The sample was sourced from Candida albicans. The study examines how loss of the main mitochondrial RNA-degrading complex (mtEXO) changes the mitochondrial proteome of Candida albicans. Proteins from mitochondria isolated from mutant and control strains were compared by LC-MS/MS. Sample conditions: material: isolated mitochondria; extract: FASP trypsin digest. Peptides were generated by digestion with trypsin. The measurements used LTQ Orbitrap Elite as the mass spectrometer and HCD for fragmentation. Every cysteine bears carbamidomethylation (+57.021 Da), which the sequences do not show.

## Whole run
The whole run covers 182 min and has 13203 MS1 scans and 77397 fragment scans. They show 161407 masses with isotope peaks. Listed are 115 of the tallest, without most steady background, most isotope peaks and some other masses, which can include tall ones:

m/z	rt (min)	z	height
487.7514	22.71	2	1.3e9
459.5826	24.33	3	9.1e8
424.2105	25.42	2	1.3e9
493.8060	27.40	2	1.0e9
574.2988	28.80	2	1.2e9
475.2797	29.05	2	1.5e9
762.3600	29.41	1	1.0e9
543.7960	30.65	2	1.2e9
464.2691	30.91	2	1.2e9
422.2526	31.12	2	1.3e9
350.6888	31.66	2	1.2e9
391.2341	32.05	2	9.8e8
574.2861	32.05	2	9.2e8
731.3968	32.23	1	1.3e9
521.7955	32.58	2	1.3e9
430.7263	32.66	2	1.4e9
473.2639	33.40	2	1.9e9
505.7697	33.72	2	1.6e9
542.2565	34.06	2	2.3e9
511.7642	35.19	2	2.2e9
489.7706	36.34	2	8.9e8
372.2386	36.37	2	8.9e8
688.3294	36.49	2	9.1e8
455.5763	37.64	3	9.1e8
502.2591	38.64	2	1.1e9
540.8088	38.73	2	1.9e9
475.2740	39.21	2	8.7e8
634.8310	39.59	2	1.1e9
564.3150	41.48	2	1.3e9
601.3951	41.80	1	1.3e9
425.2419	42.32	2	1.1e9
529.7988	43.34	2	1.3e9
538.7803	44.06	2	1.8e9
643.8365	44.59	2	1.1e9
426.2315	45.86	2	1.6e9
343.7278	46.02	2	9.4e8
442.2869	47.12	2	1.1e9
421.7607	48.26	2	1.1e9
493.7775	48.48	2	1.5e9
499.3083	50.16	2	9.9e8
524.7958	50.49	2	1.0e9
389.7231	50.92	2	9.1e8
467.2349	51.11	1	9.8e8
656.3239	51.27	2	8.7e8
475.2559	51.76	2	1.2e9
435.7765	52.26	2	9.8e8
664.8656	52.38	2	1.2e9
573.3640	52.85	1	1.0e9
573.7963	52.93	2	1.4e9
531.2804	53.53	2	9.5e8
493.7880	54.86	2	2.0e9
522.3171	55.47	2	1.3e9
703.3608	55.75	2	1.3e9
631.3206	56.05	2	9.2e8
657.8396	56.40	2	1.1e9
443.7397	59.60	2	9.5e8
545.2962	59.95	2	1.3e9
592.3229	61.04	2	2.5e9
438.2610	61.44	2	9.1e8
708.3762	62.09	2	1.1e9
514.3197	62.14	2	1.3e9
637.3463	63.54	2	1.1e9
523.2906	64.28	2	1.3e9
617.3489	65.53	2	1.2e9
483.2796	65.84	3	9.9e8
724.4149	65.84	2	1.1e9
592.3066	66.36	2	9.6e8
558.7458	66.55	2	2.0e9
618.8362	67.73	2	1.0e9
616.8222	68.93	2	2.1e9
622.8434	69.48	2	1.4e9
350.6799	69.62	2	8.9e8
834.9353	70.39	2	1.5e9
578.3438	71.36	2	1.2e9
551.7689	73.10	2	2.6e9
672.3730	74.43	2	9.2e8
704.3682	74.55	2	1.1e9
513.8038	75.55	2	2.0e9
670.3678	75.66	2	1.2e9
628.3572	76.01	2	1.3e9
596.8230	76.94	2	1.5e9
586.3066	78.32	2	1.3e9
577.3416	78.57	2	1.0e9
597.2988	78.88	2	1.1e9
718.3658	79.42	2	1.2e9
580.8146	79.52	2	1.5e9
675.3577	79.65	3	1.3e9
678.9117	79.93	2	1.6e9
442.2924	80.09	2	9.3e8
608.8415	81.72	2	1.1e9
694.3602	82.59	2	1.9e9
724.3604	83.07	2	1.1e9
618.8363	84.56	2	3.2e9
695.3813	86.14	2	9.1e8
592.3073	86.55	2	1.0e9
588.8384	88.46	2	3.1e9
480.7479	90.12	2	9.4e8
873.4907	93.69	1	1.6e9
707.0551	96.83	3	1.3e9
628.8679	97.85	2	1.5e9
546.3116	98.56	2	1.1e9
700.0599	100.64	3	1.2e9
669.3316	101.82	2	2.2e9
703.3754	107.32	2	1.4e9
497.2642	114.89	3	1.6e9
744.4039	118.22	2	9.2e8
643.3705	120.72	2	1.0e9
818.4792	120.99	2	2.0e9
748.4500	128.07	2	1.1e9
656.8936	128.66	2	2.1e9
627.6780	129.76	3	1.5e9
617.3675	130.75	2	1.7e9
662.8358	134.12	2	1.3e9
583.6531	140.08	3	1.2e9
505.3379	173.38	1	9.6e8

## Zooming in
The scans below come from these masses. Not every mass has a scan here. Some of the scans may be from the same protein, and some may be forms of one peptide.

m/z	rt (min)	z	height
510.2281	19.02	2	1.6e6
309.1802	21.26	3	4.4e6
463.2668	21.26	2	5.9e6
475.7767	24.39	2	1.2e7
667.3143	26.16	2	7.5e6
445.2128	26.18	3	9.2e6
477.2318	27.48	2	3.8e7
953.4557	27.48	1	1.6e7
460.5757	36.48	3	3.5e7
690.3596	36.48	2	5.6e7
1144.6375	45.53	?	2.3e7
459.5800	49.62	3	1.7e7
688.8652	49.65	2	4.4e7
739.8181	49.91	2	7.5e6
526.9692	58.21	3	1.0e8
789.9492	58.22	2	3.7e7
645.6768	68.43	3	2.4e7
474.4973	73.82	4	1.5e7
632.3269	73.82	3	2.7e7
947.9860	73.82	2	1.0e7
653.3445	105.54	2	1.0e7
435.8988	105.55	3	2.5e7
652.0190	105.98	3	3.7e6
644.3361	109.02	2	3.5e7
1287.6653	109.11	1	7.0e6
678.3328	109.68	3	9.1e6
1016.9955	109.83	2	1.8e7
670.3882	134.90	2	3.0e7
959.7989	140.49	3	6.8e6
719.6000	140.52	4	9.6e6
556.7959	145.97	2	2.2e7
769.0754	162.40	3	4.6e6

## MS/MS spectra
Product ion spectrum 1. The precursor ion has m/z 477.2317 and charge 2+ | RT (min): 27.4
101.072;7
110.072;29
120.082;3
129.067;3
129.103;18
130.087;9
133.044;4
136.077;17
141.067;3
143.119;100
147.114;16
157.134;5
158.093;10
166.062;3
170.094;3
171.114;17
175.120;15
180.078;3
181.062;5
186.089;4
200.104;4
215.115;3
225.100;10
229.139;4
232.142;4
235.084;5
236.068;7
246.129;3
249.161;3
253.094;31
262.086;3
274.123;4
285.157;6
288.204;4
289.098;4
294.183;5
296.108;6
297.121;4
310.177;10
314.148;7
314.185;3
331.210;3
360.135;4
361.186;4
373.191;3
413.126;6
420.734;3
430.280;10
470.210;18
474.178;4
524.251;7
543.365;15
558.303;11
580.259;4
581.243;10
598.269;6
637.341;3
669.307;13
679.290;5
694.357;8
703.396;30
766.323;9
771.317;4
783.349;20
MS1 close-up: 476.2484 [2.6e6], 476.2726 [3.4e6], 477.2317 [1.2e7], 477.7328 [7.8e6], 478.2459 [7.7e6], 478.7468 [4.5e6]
Putative peptide: GLNAQCYK (99%)
Identified fragments: 101.072 imm Q; 129.103 y1-H2O; 130.087 y1-NH3; 133.044 imm C(cam); 136.077 imm Y; 143.119 a2; 147.114 y1; 158.093 internal-NA-CO; 171.114 b2; 186.089 internal-NA; 200.104 internal-AQ; 285.157 b3; 289.098 internal-QC; 310.177 y2; 314.148 internal-NAQ; 360.135 internal-AQC; 470.210 y3; 474.178 internal-NAQC; 580.259 y4-H2O; 581.243 y4-NH3; 598.269 y4; 669.307 y5; 766.323 y6-NH3; 783.349 y6

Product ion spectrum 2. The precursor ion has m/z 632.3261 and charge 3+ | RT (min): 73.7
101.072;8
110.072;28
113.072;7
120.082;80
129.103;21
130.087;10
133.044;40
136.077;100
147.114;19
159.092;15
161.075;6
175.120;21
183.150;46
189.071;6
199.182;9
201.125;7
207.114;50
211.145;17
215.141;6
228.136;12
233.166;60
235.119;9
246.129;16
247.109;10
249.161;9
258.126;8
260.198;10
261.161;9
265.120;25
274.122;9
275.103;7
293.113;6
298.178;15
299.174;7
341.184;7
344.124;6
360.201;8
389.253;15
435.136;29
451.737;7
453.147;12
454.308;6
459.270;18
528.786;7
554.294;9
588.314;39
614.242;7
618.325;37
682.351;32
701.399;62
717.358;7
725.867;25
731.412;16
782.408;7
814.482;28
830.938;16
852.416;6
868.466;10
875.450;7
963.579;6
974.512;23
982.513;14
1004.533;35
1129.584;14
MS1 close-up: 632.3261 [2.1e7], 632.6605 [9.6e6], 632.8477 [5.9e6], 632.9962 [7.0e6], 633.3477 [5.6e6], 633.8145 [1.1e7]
Putative peptide: AYPISPHFNHLGGDLTR (99%)
Identified fragments: 110.072 imm H; 120.082 imm F; 136.077 imm Y; 175.120 y1; 207.114 a2; 228.136 internal-LGG; 298.178 internal-PIS; 389.253 y3; 554.294 y15(3+); 618.325 y6; 682.351 y12(2+); 717.358 y13-NH3(2+); 725.867 y13(2+); 731.412 y7; 782.408 y14(2+); 830.938 y15(2+); 852.416 b16-NH3(2+); 868.466 y8; 982.513 y9; 1129.584 y10

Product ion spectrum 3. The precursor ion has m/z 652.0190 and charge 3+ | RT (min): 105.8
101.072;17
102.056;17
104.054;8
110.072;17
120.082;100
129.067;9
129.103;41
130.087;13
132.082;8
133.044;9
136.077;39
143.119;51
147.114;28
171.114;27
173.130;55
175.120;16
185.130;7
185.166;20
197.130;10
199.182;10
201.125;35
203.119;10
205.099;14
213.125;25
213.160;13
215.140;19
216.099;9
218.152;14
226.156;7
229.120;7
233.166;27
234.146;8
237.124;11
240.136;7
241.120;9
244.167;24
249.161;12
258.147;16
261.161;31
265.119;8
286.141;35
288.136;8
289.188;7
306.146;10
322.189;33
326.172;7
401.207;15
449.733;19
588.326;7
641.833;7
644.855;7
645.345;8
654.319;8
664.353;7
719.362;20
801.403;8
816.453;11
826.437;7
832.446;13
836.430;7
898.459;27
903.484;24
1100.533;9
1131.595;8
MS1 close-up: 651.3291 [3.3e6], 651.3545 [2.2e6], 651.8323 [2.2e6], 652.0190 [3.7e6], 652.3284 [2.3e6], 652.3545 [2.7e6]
Putative peptide: AFIGEKLFFPHNLDFR picked at isotope +3 (60%)
Identified fragments: 102.056 imm E; 110.072 imm H; 120.082 imm F; 175.120 y1; 322.189 y2; 401.207 y6(2+); 449.733 y7(2+); 645.345 parent-NH3(3+); 801.403 y6; 898.459 y7

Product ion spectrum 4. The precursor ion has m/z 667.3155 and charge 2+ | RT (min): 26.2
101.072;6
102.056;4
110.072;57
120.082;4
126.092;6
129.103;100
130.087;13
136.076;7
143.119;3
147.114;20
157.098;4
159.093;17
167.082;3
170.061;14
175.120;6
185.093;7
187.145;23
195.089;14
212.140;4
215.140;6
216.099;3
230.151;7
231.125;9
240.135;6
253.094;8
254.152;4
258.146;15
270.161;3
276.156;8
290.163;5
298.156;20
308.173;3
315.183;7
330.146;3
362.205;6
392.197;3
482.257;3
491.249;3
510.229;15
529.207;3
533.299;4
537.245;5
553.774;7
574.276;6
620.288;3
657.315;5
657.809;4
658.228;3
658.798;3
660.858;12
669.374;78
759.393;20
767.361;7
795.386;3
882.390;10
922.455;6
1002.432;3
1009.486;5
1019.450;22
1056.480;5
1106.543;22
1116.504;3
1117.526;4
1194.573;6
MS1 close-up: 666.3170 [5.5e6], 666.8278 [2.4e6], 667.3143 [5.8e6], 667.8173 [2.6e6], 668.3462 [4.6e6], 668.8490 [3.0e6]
Putative peptide: WKHDFEESQK (99%)
Identified fragments: 101.072 imm Q; 102.056 imm E; 110.072 imm H; 120.082 imm F; 129.103 y1-H2O; 130.087 y1-NH3; 147.114 y1; 159.093 imm W; 258.146 y2-NH3; 298.156 b2-NH3; 315.183 b2; 362.205 y3; 491.249 y4; 510.229 y8(2+); 529.207 internal-HDFE; 574.276 y9(2+); 620.288 y5; 658.798 parent-NH3(2+); 767.361 y6; 882.390 y7; 1019.450 y8

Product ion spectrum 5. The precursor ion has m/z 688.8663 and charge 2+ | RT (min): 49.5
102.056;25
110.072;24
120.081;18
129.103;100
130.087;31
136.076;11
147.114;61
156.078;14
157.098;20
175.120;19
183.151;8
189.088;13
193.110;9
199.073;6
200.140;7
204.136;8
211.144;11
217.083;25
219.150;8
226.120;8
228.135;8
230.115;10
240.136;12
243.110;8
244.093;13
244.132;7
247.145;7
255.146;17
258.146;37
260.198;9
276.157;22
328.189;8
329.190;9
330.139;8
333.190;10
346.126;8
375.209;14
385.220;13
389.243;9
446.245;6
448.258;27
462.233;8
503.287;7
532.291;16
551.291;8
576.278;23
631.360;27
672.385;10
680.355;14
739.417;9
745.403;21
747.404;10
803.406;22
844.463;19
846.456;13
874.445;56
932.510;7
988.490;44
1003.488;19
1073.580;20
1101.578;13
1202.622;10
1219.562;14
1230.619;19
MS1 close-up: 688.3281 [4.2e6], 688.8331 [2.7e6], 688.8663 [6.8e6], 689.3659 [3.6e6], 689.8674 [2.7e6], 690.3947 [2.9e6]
Putative peptide: RVEFVNENLEK (99%)
Identified fragments: 102.056 imm E; 120.081 imm F; 129.103 y1-H2O; 130.087 y1-NH3; 147.114 y1; 258.146 y2-H2O; 276.157 y2; 385.220 b3; 389.243 y3; 503.287 y4; 532.291 b4; 551.291 b9(2+); 631.360 b5; 680.355 parent-NH3(2+); 745.403 b6; 846.456 a7; 874.445 b7; 988.490 b8; 1073.580 a9; 1101.578 b9; 1202.622 y10-H2O; 1230.619 b10
Apparently also in the isolation window: GVSEEANLNETGR (2+), giving 157.098 b2; 175.120 y1; 244.132 b3; 333.190 y3; 462.233 y4; 576.278 y5; 803.406 y7; 1003.488 y9; 1219.562 y11

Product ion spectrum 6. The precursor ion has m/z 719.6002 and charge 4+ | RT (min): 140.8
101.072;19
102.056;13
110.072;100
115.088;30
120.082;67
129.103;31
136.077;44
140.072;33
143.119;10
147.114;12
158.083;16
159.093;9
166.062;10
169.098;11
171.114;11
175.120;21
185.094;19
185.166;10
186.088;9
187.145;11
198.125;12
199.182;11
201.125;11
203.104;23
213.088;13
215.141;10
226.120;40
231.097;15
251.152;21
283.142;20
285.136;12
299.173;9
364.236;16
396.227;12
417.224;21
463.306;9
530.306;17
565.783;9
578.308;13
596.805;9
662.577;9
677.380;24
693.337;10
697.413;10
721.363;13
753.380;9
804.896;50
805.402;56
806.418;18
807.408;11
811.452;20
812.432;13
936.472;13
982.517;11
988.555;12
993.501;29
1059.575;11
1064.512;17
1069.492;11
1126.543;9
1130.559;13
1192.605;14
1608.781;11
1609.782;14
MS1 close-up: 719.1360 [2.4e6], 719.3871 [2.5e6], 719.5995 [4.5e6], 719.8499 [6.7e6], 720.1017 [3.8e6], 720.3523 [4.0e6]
Putative peptide: ETPQGLIEDFHPAFYHGMQFIAGNR (90%)
Identified fragments: 101.072 imm Q; 102.056 a1; 110.072 imm H; 120.082 imm F; 136.077 imm Y; 143.119 internal-GL-CO; 169.098 internal-PA; 171.114 internal-GL; 175.120 y1; 186.088 internal-QG; 198.125 internal-PQ-CO; 203.104 a2; 213.088 b2-H2O; 226.120 internal-PQ; 231.097 b2; 283.142 internal-PQG; 285.136 internal-FH; 299.173 internal-QGL; 396.227 internal-PQGL; 417.224 y4; 530.306 y5; 565.783 y10(2+); 677.380 y6; 804.896 y14(2+); 805.402 y14(2+) iso1; 807.408 y21(3+); 936.472 y8; 993.501 y9; 1130.559 b10; 1608.781 y14; 1609.782 y14 iso1

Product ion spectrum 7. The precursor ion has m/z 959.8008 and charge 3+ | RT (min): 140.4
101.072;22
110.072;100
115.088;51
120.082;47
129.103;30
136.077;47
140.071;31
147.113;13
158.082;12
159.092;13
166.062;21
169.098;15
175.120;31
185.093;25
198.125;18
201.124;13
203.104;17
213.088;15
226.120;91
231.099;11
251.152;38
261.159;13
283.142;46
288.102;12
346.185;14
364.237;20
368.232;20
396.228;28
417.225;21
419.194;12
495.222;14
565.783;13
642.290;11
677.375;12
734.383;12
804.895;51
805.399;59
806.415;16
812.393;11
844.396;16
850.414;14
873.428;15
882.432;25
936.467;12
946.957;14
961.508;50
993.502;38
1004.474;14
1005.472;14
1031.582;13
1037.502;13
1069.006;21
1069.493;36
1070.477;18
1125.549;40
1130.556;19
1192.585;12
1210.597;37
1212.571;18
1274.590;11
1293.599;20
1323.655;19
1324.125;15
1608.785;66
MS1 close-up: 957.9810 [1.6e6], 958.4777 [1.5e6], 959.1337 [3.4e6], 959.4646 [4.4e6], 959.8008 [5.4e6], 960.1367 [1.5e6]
Putative peptide: ETPQGLIEDFHPAFYHGMQFIAGNR picked at isotope +2 (99%)
Identified fragments: 101.072 imm Q; 110.072 imm H; 120.082 imm F; 136.077 imm Y; 169.098 internal-PA; 175.120 y1; 198.125 internal-PQ-CO; 203.104 a2; 213.088 b2-H2O; 226.120 internal-PQ; 231.099 b2; 261.159 internal-FI; 283.142 internal-PQG; 346.185 y3; 396.228 internal-PQGL; 417.225 y4; 495.222 b5-H2O; 565.783 y10(2+); 677.375 y6; 804.895 y14(2+); 805.399 y14(2+) iso1; 873.428 b15(2+); 882.432 y23(3+); 936.467 y8; 946.957 y16(2+); 993.502 y9; 1004.474 y17(2+); 1069.006 y18(2+); 1125.549 y19(2+); 1130.556 b10; 1210.597 y21(2+); 1293.599 y11; 1608.785 y14

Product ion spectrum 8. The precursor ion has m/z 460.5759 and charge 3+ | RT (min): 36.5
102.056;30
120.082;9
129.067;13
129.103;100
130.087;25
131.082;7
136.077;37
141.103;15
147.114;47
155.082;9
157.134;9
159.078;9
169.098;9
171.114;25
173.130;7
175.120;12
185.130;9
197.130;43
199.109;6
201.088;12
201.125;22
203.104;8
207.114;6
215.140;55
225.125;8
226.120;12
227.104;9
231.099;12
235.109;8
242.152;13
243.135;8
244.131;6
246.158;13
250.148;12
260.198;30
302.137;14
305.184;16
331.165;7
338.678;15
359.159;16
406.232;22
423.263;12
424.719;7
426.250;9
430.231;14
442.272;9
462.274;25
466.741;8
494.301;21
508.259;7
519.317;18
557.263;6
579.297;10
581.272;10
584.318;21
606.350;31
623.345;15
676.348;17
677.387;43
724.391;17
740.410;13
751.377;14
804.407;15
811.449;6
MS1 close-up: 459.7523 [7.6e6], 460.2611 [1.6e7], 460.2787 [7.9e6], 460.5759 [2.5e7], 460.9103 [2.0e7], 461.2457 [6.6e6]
Putative peptide: VKDSPETEAYLK (99%)
Identified fragments: 102.056 imm E; 129.103 y1-H2O; 130.087 y1-NH3; 136.077 imm Y; 147.114 y1; 260.198 y2; 302.137 internal-TEA; 331.165 internal-KDS; 406.232 y3-NH3; 423.263 y3; 430.231 b4; 466.741 y8-H2O(2+); 494.301 y4; 623.345 y5; 724.391 y6
Apparently also in the isolation window: EIASLTGTK (2+), giving 243.135 b2; 305.184 y3; 519.317 y5; 606.350 y6; 677.387 y7

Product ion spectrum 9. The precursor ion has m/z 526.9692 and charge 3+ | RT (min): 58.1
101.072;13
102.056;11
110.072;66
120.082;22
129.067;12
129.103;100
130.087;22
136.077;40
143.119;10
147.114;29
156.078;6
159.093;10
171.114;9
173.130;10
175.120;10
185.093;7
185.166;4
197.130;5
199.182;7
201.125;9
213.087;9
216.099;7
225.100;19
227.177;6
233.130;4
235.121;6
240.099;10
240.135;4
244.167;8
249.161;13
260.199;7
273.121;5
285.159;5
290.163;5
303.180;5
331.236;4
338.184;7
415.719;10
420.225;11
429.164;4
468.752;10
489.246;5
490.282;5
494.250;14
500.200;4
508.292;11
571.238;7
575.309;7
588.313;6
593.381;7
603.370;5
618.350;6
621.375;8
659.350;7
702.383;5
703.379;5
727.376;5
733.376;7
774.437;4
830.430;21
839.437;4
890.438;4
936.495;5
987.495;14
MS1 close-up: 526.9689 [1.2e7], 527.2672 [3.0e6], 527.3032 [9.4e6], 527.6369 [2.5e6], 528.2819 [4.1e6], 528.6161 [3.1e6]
Putative peptide: HSLLGLKPDSEAALK (99%)
Identified fragments: 102.056 imm E; 110.072 imm H; 129.103 y1-H2O; 130.087 y1-NH3; 147.114 y1; 225.100 b2; 260.199 y2; 331.236 y3; 338.184 b3; 415.719 y8(2+); 429.164 internal-PDSE; 490.282 b5-H2O; 500.200 internal-PDSEA; 508.292 b5; 571.238 internal-PDSEAA; 593.381 a6; 603.370 b6-H2O; 618.350 y6; 621.375 b6; 733.376 y7; 830.430 y8

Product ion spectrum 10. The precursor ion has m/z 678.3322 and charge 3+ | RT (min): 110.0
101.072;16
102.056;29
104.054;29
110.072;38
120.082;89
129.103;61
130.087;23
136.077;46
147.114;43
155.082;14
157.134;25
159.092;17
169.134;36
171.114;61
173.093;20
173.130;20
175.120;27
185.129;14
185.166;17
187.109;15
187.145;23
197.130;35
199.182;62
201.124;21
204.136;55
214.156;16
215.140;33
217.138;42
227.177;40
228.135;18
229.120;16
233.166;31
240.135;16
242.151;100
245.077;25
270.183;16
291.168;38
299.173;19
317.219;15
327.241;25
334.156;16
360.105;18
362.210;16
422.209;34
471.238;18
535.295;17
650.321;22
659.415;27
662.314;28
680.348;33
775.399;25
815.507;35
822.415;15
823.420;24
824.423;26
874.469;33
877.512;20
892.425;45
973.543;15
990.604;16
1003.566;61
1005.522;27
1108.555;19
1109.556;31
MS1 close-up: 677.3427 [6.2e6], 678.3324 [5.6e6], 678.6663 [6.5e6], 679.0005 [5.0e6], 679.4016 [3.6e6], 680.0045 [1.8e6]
Putative peptide: IIEDVDDEVLNQDIMSGK (99%)
Identified fragments: 101.072 imm Q; 102.056 imm E; 104.054 imm M; 129.103 y1-H2O; 130.087 y1-NH3; 147.114 y1; 187.109 y2-NH3; 199.182 a2; 204.136 y2; 227.177 b2; 291.168 y3; 360.105 internal-DDE; 422.209 y4; 535.295 y5; 650.321 y6; 892.425 y8

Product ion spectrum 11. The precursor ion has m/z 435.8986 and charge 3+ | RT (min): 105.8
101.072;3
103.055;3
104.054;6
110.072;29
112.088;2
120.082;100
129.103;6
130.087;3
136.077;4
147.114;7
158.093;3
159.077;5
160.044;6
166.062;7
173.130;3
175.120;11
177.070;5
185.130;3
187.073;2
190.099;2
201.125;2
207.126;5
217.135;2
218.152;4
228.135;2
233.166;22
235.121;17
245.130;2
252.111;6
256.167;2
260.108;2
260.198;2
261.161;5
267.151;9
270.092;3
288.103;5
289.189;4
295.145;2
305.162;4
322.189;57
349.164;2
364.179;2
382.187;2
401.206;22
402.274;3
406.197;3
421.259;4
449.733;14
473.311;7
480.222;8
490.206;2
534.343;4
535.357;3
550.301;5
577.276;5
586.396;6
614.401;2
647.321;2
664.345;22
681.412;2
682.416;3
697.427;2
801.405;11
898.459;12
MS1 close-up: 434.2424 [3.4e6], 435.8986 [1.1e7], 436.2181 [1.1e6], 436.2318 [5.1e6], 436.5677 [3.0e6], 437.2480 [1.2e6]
Putative peptide: LFFPHNLDFR (99%)
Identified fragments: 110.072 imm H; 112.088 imm R-NH3; 120.082 imm F; 158.093 y1-NH3; 175.120 y1; 207.126 internal-PH-CO; 217.135 internal-FP-CO; 228.135 internal-NL; 233.166 a2; 235.121 internal-PH; 245.130 internal-FP; 252.111 internal-HN; 261.161 b2; 267.151 internal-FF-CO; 295.145 internal-FF; 305.162 y2-NH3; 322.189 y2; 349.164 internal-PHN; 382.187 internal-FPH; 401.206 y6(2+); 449.733 y7(2+); 480.222 internal-HNLD; 550.301 y4; 577.276 internal-PHNLD; 647.321 y5-NH3; 664.345 y5; 801.405 y6; 898.459 y7

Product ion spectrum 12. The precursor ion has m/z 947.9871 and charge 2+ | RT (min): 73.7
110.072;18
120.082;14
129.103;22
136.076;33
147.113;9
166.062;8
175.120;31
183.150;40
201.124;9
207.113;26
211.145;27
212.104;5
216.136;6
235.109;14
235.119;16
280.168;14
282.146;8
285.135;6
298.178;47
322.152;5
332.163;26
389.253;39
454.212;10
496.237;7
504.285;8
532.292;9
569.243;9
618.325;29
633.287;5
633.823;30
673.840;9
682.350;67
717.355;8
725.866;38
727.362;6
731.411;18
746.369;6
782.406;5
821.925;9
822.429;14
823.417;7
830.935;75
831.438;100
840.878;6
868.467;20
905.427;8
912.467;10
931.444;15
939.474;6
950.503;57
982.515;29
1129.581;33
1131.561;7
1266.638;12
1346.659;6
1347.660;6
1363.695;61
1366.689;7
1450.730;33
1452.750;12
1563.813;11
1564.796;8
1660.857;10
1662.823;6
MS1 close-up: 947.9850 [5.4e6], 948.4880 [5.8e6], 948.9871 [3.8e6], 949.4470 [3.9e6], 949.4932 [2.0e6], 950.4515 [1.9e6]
Same neutral mass as scan 2, at another charge and at about the same time. The peaks in common include that scan's y7, y8, y9, y10, y12(2+), y13(2+), y14(2+) and y15(2+).
Putative peptide: AYPISPHFNHLGGDLTR (99%)
Identified fragments: 110.072 imm H; 120.082 imm F; 136.076 imm Y; 175.120 y1; 183.150 internal-PI-CO; 201.124 internal-IS; 207.113 a2; 211.145 internal-PI; 235.109 b2; 235.119 internal-PH; 280.168 internal-PIS-H2O; 285.135 internal-HF; 298.178 internal-PIS; 322.152 internal-SPH; 332.163 b3; 389.253 y3; 504.285 y4; 532.292 internal-PISPH; 618.325 y6; 633.823 y11(2+); 673.840 y12-NH3(2+); 682.350 y12(2+); 717.355 y13-NH3(2+); 725.866 y13(2+); 731.411 y7; 782.406 y14(2+); 821.925 y15-H2O(2+); 822.429 y15-NH3(2+); 830.935 y15(2+); 831.438 y15(2+) iso1; 868.467 y8; 912.467 y16(2+); 939.474 parent-NH3(2+); 982.515 y9; 1129.581 y10; 1266.638 y11; 1346.659 y12-NH3; 1347.660 y12-NH3 iso1; 1363.695 y12; 1450.730 y13; 1563.813 y14; 1660.857 y15

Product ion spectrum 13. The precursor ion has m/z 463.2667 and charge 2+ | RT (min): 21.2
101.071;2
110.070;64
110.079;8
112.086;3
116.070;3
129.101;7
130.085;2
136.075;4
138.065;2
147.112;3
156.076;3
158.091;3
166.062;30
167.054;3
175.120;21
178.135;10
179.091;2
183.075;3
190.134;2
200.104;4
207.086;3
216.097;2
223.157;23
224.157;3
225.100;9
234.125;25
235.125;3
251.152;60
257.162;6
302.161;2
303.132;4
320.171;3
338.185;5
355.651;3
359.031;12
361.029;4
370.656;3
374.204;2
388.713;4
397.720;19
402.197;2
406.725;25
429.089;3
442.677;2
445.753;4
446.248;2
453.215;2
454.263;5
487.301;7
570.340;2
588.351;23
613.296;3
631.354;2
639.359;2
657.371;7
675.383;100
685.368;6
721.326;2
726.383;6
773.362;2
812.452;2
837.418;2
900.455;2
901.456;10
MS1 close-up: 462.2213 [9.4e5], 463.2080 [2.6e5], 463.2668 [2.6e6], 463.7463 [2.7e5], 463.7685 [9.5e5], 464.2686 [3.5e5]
Putative peptide: LHSTGGVVR (99%)
Identified fragments: 110.070 imm H; 158.091 y1-NH3; 175.120 y1; 216.097 internal-TGG; 223.157 a2; 225.100 internal-HS; 251.152 b2; 257.162 y2-NH3; 303.132 internal-STGG; 320.171 b3-H2O; 338.185 b3; 397.720 y8-H2O(2+); 406.725 y8(2+); 454.263 parent-H2O(2+); 487.301 y5; 570.340 y6-H2O; 588.351 y6; 657.371 y7-H2O; 675.383 y7

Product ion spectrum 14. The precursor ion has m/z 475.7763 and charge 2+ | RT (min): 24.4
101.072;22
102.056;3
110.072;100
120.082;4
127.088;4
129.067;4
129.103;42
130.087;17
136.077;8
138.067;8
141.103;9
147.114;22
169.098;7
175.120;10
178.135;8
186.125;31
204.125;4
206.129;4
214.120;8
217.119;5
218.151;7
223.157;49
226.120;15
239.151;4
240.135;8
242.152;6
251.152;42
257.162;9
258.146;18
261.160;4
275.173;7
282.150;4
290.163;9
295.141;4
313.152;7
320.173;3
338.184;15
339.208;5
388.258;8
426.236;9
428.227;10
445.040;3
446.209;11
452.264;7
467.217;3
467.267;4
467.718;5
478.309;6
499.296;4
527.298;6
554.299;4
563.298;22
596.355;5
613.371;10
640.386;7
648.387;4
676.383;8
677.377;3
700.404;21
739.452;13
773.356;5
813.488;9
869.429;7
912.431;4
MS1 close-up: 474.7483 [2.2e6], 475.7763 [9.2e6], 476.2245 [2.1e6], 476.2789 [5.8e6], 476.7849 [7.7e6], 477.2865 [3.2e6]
Putative peptide: HLSPQLQK (99%)
Identified fragments: 101.072 imm Q; 110.072 imm H; 129.103 y1-H2O; 130.087 y1-NH3; 147.114 y1; 223.157 a2; 226.120 internal-PQ; 242.152 internal-QL; 251.152 b2; 257.162 y2-H2O; 258.146 y2-NH3; 275.173 y2; 282.150 b5(2+); 295.141 internal-SPQ-H2O; 313.152 internal-SPQ; 320.173 b3-H2O; 338.184 b3; 339.208 internal-PQL; 388.258 y3; 426.236 internal-LSPQ; 467.267 parent-NH3(2+); 499.296 y4-NH3; 563.298 b5; 613.371 y5; 648.387 a6; 676.383 b6; 700.404 y6; 813.488 y7

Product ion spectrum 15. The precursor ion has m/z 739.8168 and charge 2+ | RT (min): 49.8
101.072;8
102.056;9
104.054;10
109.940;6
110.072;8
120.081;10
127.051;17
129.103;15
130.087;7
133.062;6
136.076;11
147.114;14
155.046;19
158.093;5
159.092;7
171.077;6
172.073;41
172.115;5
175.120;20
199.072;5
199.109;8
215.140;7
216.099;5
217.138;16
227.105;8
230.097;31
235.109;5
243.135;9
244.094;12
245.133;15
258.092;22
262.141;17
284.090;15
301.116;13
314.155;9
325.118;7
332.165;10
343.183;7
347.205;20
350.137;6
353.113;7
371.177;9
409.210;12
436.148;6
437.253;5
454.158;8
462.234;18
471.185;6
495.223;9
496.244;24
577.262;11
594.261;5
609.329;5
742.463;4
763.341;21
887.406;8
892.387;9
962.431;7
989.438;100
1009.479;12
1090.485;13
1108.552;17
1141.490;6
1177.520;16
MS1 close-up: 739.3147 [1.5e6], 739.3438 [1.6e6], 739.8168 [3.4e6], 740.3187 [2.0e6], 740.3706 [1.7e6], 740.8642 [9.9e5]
Putative peptide: GNESTPEWDDATR picked at isotope +1 (99%)
Identified fragments: 102.056 imm E; 155.046 b2-NH3; 158.093 y1-NH3; 159.092 imm W; 172.073 b2; 175.120 y1; 199.109 internal-TP; 216.099 internal-NE-CO; 227.105 internal-PE; 244.094 internal-NE; 284.090 b3-NH3; 301.116 b3; 347.205 y3; 462.234 y4; 471.185 b5-H2O; 495.223 y8(2+); 577.262 y5; 763.341 y6; 892.387 y7; 989.438 y8; 1090.485 y9; 1177.520 y10

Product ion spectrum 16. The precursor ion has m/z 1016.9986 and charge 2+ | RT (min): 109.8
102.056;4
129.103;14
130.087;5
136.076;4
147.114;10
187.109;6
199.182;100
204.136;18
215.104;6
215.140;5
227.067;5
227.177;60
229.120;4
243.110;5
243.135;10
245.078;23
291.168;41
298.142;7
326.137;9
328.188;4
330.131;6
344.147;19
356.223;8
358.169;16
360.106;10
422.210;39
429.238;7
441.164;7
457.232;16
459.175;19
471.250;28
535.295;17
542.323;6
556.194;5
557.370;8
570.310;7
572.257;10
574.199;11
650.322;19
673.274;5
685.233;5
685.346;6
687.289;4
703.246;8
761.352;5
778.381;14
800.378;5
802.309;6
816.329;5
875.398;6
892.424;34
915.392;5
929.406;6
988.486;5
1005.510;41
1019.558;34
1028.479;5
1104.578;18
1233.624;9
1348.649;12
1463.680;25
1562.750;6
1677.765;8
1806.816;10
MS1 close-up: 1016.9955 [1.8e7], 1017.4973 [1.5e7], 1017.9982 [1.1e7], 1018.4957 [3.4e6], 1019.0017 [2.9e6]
Same neutral mass as scan 10, at another charge and at about the same time. Shared peaks include scan 10's b2, y1, y2, y3, y4, y5, y6 and y8.
Putative peptide: IIEDVDDEVLNQDIMSGK (99%)
Identified fragments: 102.056 imm E; 129.103 y1-H2O; 130.087 y1-NH3; 147.114 y1; 187.109 y2-NH3; 199.182 a2; 204.136 y2; 215.104 internal-DV; 215.140 internal-IE-CO; 227.067 internal-ED-H2O; 227.177 b2; 229.120 internal-EV; 243.110 internal-NQ; 243.135 internal-IE; 245.078 internal-ED; 291.168 y3; 326.137 internal-EDV-H2O; 330.131 internal-DVD; 344.147 internal-EDV; 356.223 b3; 360.106 internal-DDE; 422.210 y4; 457.232 internal-IEDV; 459.175 internal-EDVD; 471.250 b4; 535.295 y5; 650.322 y6; 685.346 b6; 761.352 y7-NH3; 778.381 y7; 800.378 b7; 875.398 y8-NH3; 892.424 y8; 988.486 y9-NH3; 1005.510 y9; 1028.479 b9; 1104.578 y10; 1233.624 y11; 1348.649 y12; 1463.680 y13; 1562.750 y14; 1677.765 y15; 1806.816 y16

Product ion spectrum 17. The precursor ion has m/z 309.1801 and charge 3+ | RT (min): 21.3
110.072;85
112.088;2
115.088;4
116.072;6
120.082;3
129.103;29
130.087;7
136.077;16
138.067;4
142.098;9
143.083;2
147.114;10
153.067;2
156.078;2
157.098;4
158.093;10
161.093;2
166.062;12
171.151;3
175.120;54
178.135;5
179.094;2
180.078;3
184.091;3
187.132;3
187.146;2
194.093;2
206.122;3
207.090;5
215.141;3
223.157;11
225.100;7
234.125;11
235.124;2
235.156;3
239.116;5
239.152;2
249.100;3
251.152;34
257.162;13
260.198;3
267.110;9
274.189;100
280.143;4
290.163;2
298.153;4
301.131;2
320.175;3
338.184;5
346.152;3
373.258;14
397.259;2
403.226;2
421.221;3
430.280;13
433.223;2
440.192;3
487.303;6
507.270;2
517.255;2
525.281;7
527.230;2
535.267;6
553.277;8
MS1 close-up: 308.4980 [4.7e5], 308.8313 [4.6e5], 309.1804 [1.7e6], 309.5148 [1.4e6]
Same neutral mass as scan 13, at another charge and at about the same time. The peaks in common include that scan's b2, b3, y1 and y5.
Putative peptide: LHSTGGVVR (99%)
Identified fragments: 110.072 imm H; 112.088 imm R-NH3; 129.103 internal-GV-CO; 157.098 internal-GV; 158.093 y1-NH3; 175.120 y1; 187.132 y3(2+); 207.090 internal-HS-H2O; 223.157 a2; 225.100 internal-HS; 251.152 b2; 257.162 y2-NH3; 274.189 y2; 320.175 b3-H2O; 338.184 b3; 373.258 y3; 421.221 b4-H2O; 430.280 y4; 487.303 y5; 525.281 a6; 535.267 b6-H2O; 553.277 b6

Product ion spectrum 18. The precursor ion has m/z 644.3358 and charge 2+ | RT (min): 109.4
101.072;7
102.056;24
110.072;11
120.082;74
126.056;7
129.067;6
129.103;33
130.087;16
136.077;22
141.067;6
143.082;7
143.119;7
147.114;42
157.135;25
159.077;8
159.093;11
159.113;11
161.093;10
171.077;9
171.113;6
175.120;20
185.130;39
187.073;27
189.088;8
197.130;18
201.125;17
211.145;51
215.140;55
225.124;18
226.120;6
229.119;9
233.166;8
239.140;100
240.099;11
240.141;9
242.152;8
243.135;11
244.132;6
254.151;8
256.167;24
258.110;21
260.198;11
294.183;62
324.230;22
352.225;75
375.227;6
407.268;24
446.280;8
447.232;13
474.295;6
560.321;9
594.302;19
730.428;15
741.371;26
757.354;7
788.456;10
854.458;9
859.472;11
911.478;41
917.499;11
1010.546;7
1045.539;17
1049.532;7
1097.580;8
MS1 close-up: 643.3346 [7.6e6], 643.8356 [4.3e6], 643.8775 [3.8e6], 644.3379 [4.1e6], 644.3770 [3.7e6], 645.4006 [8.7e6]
Putative peptide: ELGEEGLNWLK (99%)
Identified fragments: 102.056 a1; 129.103 y1-H2O; 130.087 y1-NH3; 147.114 y1; 159.093 imm W; 215.140 a2; 225.124 b2-H2O; 243.135 b2; 260.198 y2; 446.280 y3; 560.321 y4; 730.428 y6; 859.472 y7; 1045.539 y9
Apparently also in the isolation window: TSSVGLFFGAGSR (2+), giving 175.120 y1; 189.088 b2; 447.232 y5; 594.302 y6; 741.371 y7; 854.458 y8; 911.478 y9; 1010.546 y10; 1097.580 y11

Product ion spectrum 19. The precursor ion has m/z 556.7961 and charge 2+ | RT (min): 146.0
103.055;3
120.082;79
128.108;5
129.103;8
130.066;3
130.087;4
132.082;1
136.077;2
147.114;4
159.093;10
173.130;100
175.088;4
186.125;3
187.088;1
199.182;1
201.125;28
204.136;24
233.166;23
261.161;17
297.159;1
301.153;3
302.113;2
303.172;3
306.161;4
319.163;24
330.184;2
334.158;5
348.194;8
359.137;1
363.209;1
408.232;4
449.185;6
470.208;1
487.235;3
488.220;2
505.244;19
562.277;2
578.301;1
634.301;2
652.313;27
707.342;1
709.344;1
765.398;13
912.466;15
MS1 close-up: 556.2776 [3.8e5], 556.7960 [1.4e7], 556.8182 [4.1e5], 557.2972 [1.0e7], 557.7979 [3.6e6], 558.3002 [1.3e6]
Putative peptide: SLFLFWDGK (99%)
Identified fragments: 120.082 imm F; 129.103 y1-H2O; 130.087 y1-NH3; 147.114 y1; 159.093 imm W; 173.130 a2; 186.125 y2-H2O; 201.125 b2; 204.136 y2; 233.166 internal-LF-CO; 261.161 internal-LF; 301.153 y3-H2O; 302.113 internal-WD; 306.161 internal-FW-CO; 319.163 y3; 330.184 b3-H2O; 334.158 internal-FW; 348.194 b3; 359.137 internal-WDG; 408.232 internal-FLF; 449.185 internal-FWD; 487.235 y4-H2O; 488.220 y4-NH3; 505.244 y4; 634.301 y5-H2O; 652.313 y5; 765.398 y6; 912.466 y7

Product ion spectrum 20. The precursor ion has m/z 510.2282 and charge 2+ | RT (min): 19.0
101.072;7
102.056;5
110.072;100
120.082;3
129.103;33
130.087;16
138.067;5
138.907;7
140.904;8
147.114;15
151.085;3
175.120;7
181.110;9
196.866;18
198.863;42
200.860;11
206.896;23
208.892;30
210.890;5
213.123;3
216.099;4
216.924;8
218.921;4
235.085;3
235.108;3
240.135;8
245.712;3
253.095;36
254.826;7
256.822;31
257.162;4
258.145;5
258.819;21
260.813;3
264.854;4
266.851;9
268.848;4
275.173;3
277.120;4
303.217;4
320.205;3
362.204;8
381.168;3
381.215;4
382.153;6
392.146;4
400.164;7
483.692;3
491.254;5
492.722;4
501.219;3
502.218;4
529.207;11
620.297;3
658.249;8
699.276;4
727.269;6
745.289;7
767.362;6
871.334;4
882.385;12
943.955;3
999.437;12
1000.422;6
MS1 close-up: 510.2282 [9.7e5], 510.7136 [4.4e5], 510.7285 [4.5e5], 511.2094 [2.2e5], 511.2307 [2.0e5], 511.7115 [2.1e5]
Against scan 4, this peptide measures about 314.17 Da lighter. Recurring here: scan 4's y1, y3, y4, y5, y6 and y7.
Putative peptide: HDFEESQK (99%)
Identified fragments: 101.072 imm Q; 102.056 imm E; 110.072 imm H; 120.082 imm F; 129.103 y1-H2O; 130.087 y1-NH3; 147.114 y1; 216.099 internal-SQ; 235.085 b2-H2O; 253.095 b2; 257.162 y2-H2O; 258.145 y2-NH3; 275.173 y2; 277.120 internal-FE; 362.204 y3; 382.153 b3-H2O; 392.146 internal-DFE; 400.164 b3; 491.254 y4; 501.219 parent-H2O(2+); 529.207 b4; 620.297 y5; 658.249 b5; 727.269 b6-H2O; 745.289 b6; 767.362 y6; 882.385 y7

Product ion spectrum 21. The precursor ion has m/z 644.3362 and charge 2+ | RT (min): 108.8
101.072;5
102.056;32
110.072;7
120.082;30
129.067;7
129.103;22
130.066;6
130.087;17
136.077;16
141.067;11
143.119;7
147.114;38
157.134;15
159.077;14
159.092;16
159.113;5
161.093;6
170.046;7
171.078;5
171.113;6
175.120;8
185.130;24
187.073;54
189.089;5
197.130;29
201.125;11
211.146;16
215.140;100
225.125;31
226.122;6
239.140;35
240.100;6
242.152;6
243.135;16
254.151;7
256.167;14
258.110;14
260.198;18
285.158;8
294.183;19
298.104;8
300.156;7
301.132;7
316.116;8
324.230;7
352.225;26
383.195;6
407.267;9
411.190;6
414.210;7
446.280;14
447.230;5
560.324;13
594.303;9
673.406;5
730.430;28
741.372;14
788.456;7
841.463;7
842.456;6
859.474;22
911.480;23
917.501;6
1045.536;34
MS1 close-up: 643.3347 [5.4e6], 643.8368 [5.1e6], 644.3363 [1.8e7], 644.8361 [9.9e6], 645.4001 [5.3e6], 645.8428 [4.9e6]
Same precursor as scan 18. Shared peaks include scan 18's b2, y1, y2, y3, y4, y6, y7 and y9.
Putative peptide: ELGEEGLNWLK (99%)
Identified fragments: 102.056 a1; 129.103 y1-H2O; 130.087 y1-NH3; 143.119 internal-LG-CO; 147.114 y1; 159.077 internal-GE-CO; 159.092 imm W; 171.113 internal-LG; 187.073 internal-GE; 215.140 a2; 225.125 b2-H2O; 243.135 b2; 260.198 y2; 285.158 internal-GLN; 298.104 internal-GEE-H2O; 300.156 b3; 301.132 internal-NW; 316.116 internal-GEE; 411.190 b4-H2O; 446.280 y3; 560.324 y4; 673.406 y5; 730.430 y6; 841.463 y7-H2O; 842.456 y7-NH3; 859.474 y7; 1045.536 y9

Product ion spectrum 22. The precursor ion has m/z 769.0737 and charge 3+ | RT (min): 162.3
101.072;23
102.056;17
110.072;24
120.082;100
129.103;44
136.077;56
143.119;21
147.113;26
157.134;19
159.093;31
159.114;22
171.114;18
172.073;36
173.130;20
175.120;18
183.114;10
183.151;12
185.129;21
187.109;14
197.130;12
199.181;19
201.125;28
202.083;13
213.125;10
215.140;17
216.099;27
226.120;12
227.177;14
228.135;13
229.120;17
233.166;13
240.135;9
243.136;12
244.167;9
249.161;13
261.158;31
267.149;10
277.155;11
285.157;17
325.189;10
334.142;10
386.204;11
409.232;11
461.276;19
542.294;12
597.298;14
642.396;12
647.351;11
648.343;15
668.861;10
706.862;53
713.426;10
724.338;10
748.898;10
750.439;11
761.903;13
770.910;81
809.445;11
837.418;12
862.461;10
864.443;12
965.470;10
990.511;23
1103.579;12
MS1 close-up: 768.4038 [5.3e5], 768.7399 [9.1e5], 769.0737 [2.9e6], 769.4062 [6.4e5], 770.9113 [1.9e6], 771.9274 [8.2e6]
Putative peptide: GNLTGVFEGLNVLGNTAWTVNK picked at isotope +1 (75%); or GNLTGVFEGLN(deam)VLGNTAWTVNK (15%)
Deamidation and a 13C precursor both add about 1 Da.
Identified fragments for the first candidate: 102.056 imm E; 120.082 imm F; 129.103 y1-H2O; 147.113 y1; 159.093 imm W; 172.073 b2; 261.158 y2; 267.149 b3-H2O; 285.157 b3; 334.142 internal-FEG; 386.204 b4; 461.276 y4; 542.294 b6; 647.351 y5; 990.511 y9; 1103.579 y10

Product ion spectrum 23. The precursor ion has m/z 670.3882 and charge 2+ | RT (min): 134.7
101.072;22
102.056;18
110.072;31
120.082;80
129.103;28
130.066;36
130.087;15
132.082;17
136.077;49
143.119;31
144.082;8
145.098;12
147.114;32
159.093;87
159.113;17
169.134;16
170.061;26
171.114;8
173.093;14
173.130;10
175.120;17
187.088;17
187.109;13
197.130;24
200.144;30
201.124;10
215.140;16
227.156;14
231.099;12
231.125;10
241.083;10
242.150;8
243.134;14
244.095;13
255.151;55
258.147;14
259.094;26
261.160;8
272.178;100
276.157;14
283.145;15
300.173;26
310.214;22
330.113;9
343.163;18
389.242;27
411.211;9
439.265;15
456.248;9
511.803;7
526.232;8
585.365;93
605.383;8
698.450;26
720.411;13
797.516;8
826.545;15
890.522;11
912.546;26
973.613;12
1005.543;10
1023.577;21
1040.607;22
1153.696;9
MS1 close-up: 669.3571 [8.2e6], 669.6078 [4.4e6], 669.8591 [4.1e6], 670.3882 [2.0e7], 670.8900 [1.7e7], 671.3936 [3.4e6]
Putative peptide: WLQDVLPVLEK (99%)
Identified fragments: 101.072 imm Q; 102.056 imm E; 129.103 y1-H2O; 130.087 y1-NH3; 147.114 y1; 159.093 imm W; 258.147 y2-H2O; 272.178 a2; 276.157 y2; 300.173 b2; 310.214 internal-VLP; 343.163 internal-QDV; 389.242 y3; 456.248 internal-LQDV; 511.803 y9-H2O(2+); 526.232 b4-NH3; 585.365 y5; 698.450 y6; 797.516 y7; 912.546 y8; 1023.577 y9-NH3; 1040.607 y9; 1153.696 y10

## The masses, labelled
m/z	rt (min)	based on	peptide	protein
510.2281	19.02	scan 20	HDFEESQK	RPO41
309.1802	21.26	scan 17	LHSTGGVVR	RPO41
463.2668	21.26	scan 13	LHSTGGVVR	RPO41
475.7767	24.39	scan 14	HLSPQLQK	RPO41
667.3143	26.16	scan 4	WKHDFEESQK	RPO41
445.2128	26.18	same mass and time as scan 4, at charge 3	WKHDFEESQK	RPO41
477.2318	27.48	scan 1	GLNAQCYK	RPO41
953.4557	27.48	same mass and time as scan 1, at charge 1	GLNAQCYK	RPO41
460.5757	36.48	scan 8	VKDSPETEAYLK	RPO41
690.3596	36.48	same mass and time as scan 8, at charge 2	VKDSPETEAYLK	RPO41
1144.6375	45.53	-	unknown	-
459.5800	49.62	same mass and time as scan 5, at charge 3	RVEFVNENLEK	RPO41
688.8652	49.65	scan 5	RVEFVNENLEK	RPO41
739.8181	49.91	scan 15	GNESTPEWDDATR picked at isotope +1	RPO41
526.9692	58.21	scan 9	HSLLGLKPDSEAALK	RPO41
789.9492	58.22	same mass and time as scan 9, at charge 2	HSLLGLKPDSEAALK	RPO41
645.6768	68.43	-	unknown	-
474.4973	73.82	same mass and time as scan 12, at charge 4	AYPISPHFNHLGGDLTR	RPO41
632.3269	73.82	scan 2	AYPISPHFNHLGGDLTR	RPO41
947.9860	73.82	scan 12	AYPISPHFNHLGGDLTR	RPO41
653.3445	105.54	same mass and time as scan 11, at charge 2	LFFPHNLDFR	RPO41
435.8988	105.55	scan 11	LFFPHNLDFR	RPO41
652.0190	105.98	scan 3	AFIGEKLFFPHNLDFR picked at isotope +3 (uncertain)	RPO41, if the peptide is right
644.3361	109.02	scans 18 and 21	ELGEEGLNWLK	RPO41
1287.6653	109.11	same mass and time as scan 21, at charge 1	ELGEEGLNWLK	RPO41
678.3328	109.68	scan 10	IIEDVDDEVLNQDIMSGK	RPO41
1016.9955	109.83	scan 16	IIEDVDDEVLNQDIMSGK	RPO41
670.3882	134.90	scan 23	WLQDVLPVLEK	RPO41
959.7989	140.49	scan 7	ETPQGLIEDFHPAFYHGMQFIAGNR picked at isotope +2	RPO41
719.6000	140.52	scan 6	ETPQGLIEDFHPAFYHGMQFIAGNR	RPO41
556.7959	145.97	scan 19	SLFLFWDGK	RPO41
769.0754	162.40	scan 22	GNLTGVFEGLNVLGNTAWTVNK picked at isotope +1 (uncertain)	RPO41

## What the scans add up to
- Scans 1, 2, 4, 5, 6, 7, 8, 9, 10, 11, 12, 13, 14, 15, 16, 17, 18, 19, 20, 21, 22 and 23: 17 peptides of DNA-directed RNA polymerase (RPO41, A0A1D8PCA4). These scans cover residues 310-324, 332-349, 395-404, 413-431, 483-491, 527-534, 543-555, 577-601, 656-667, 673-694, 774-783, 786-822 and 839-849 of its 1300 residues. Scan 3 may belong here too.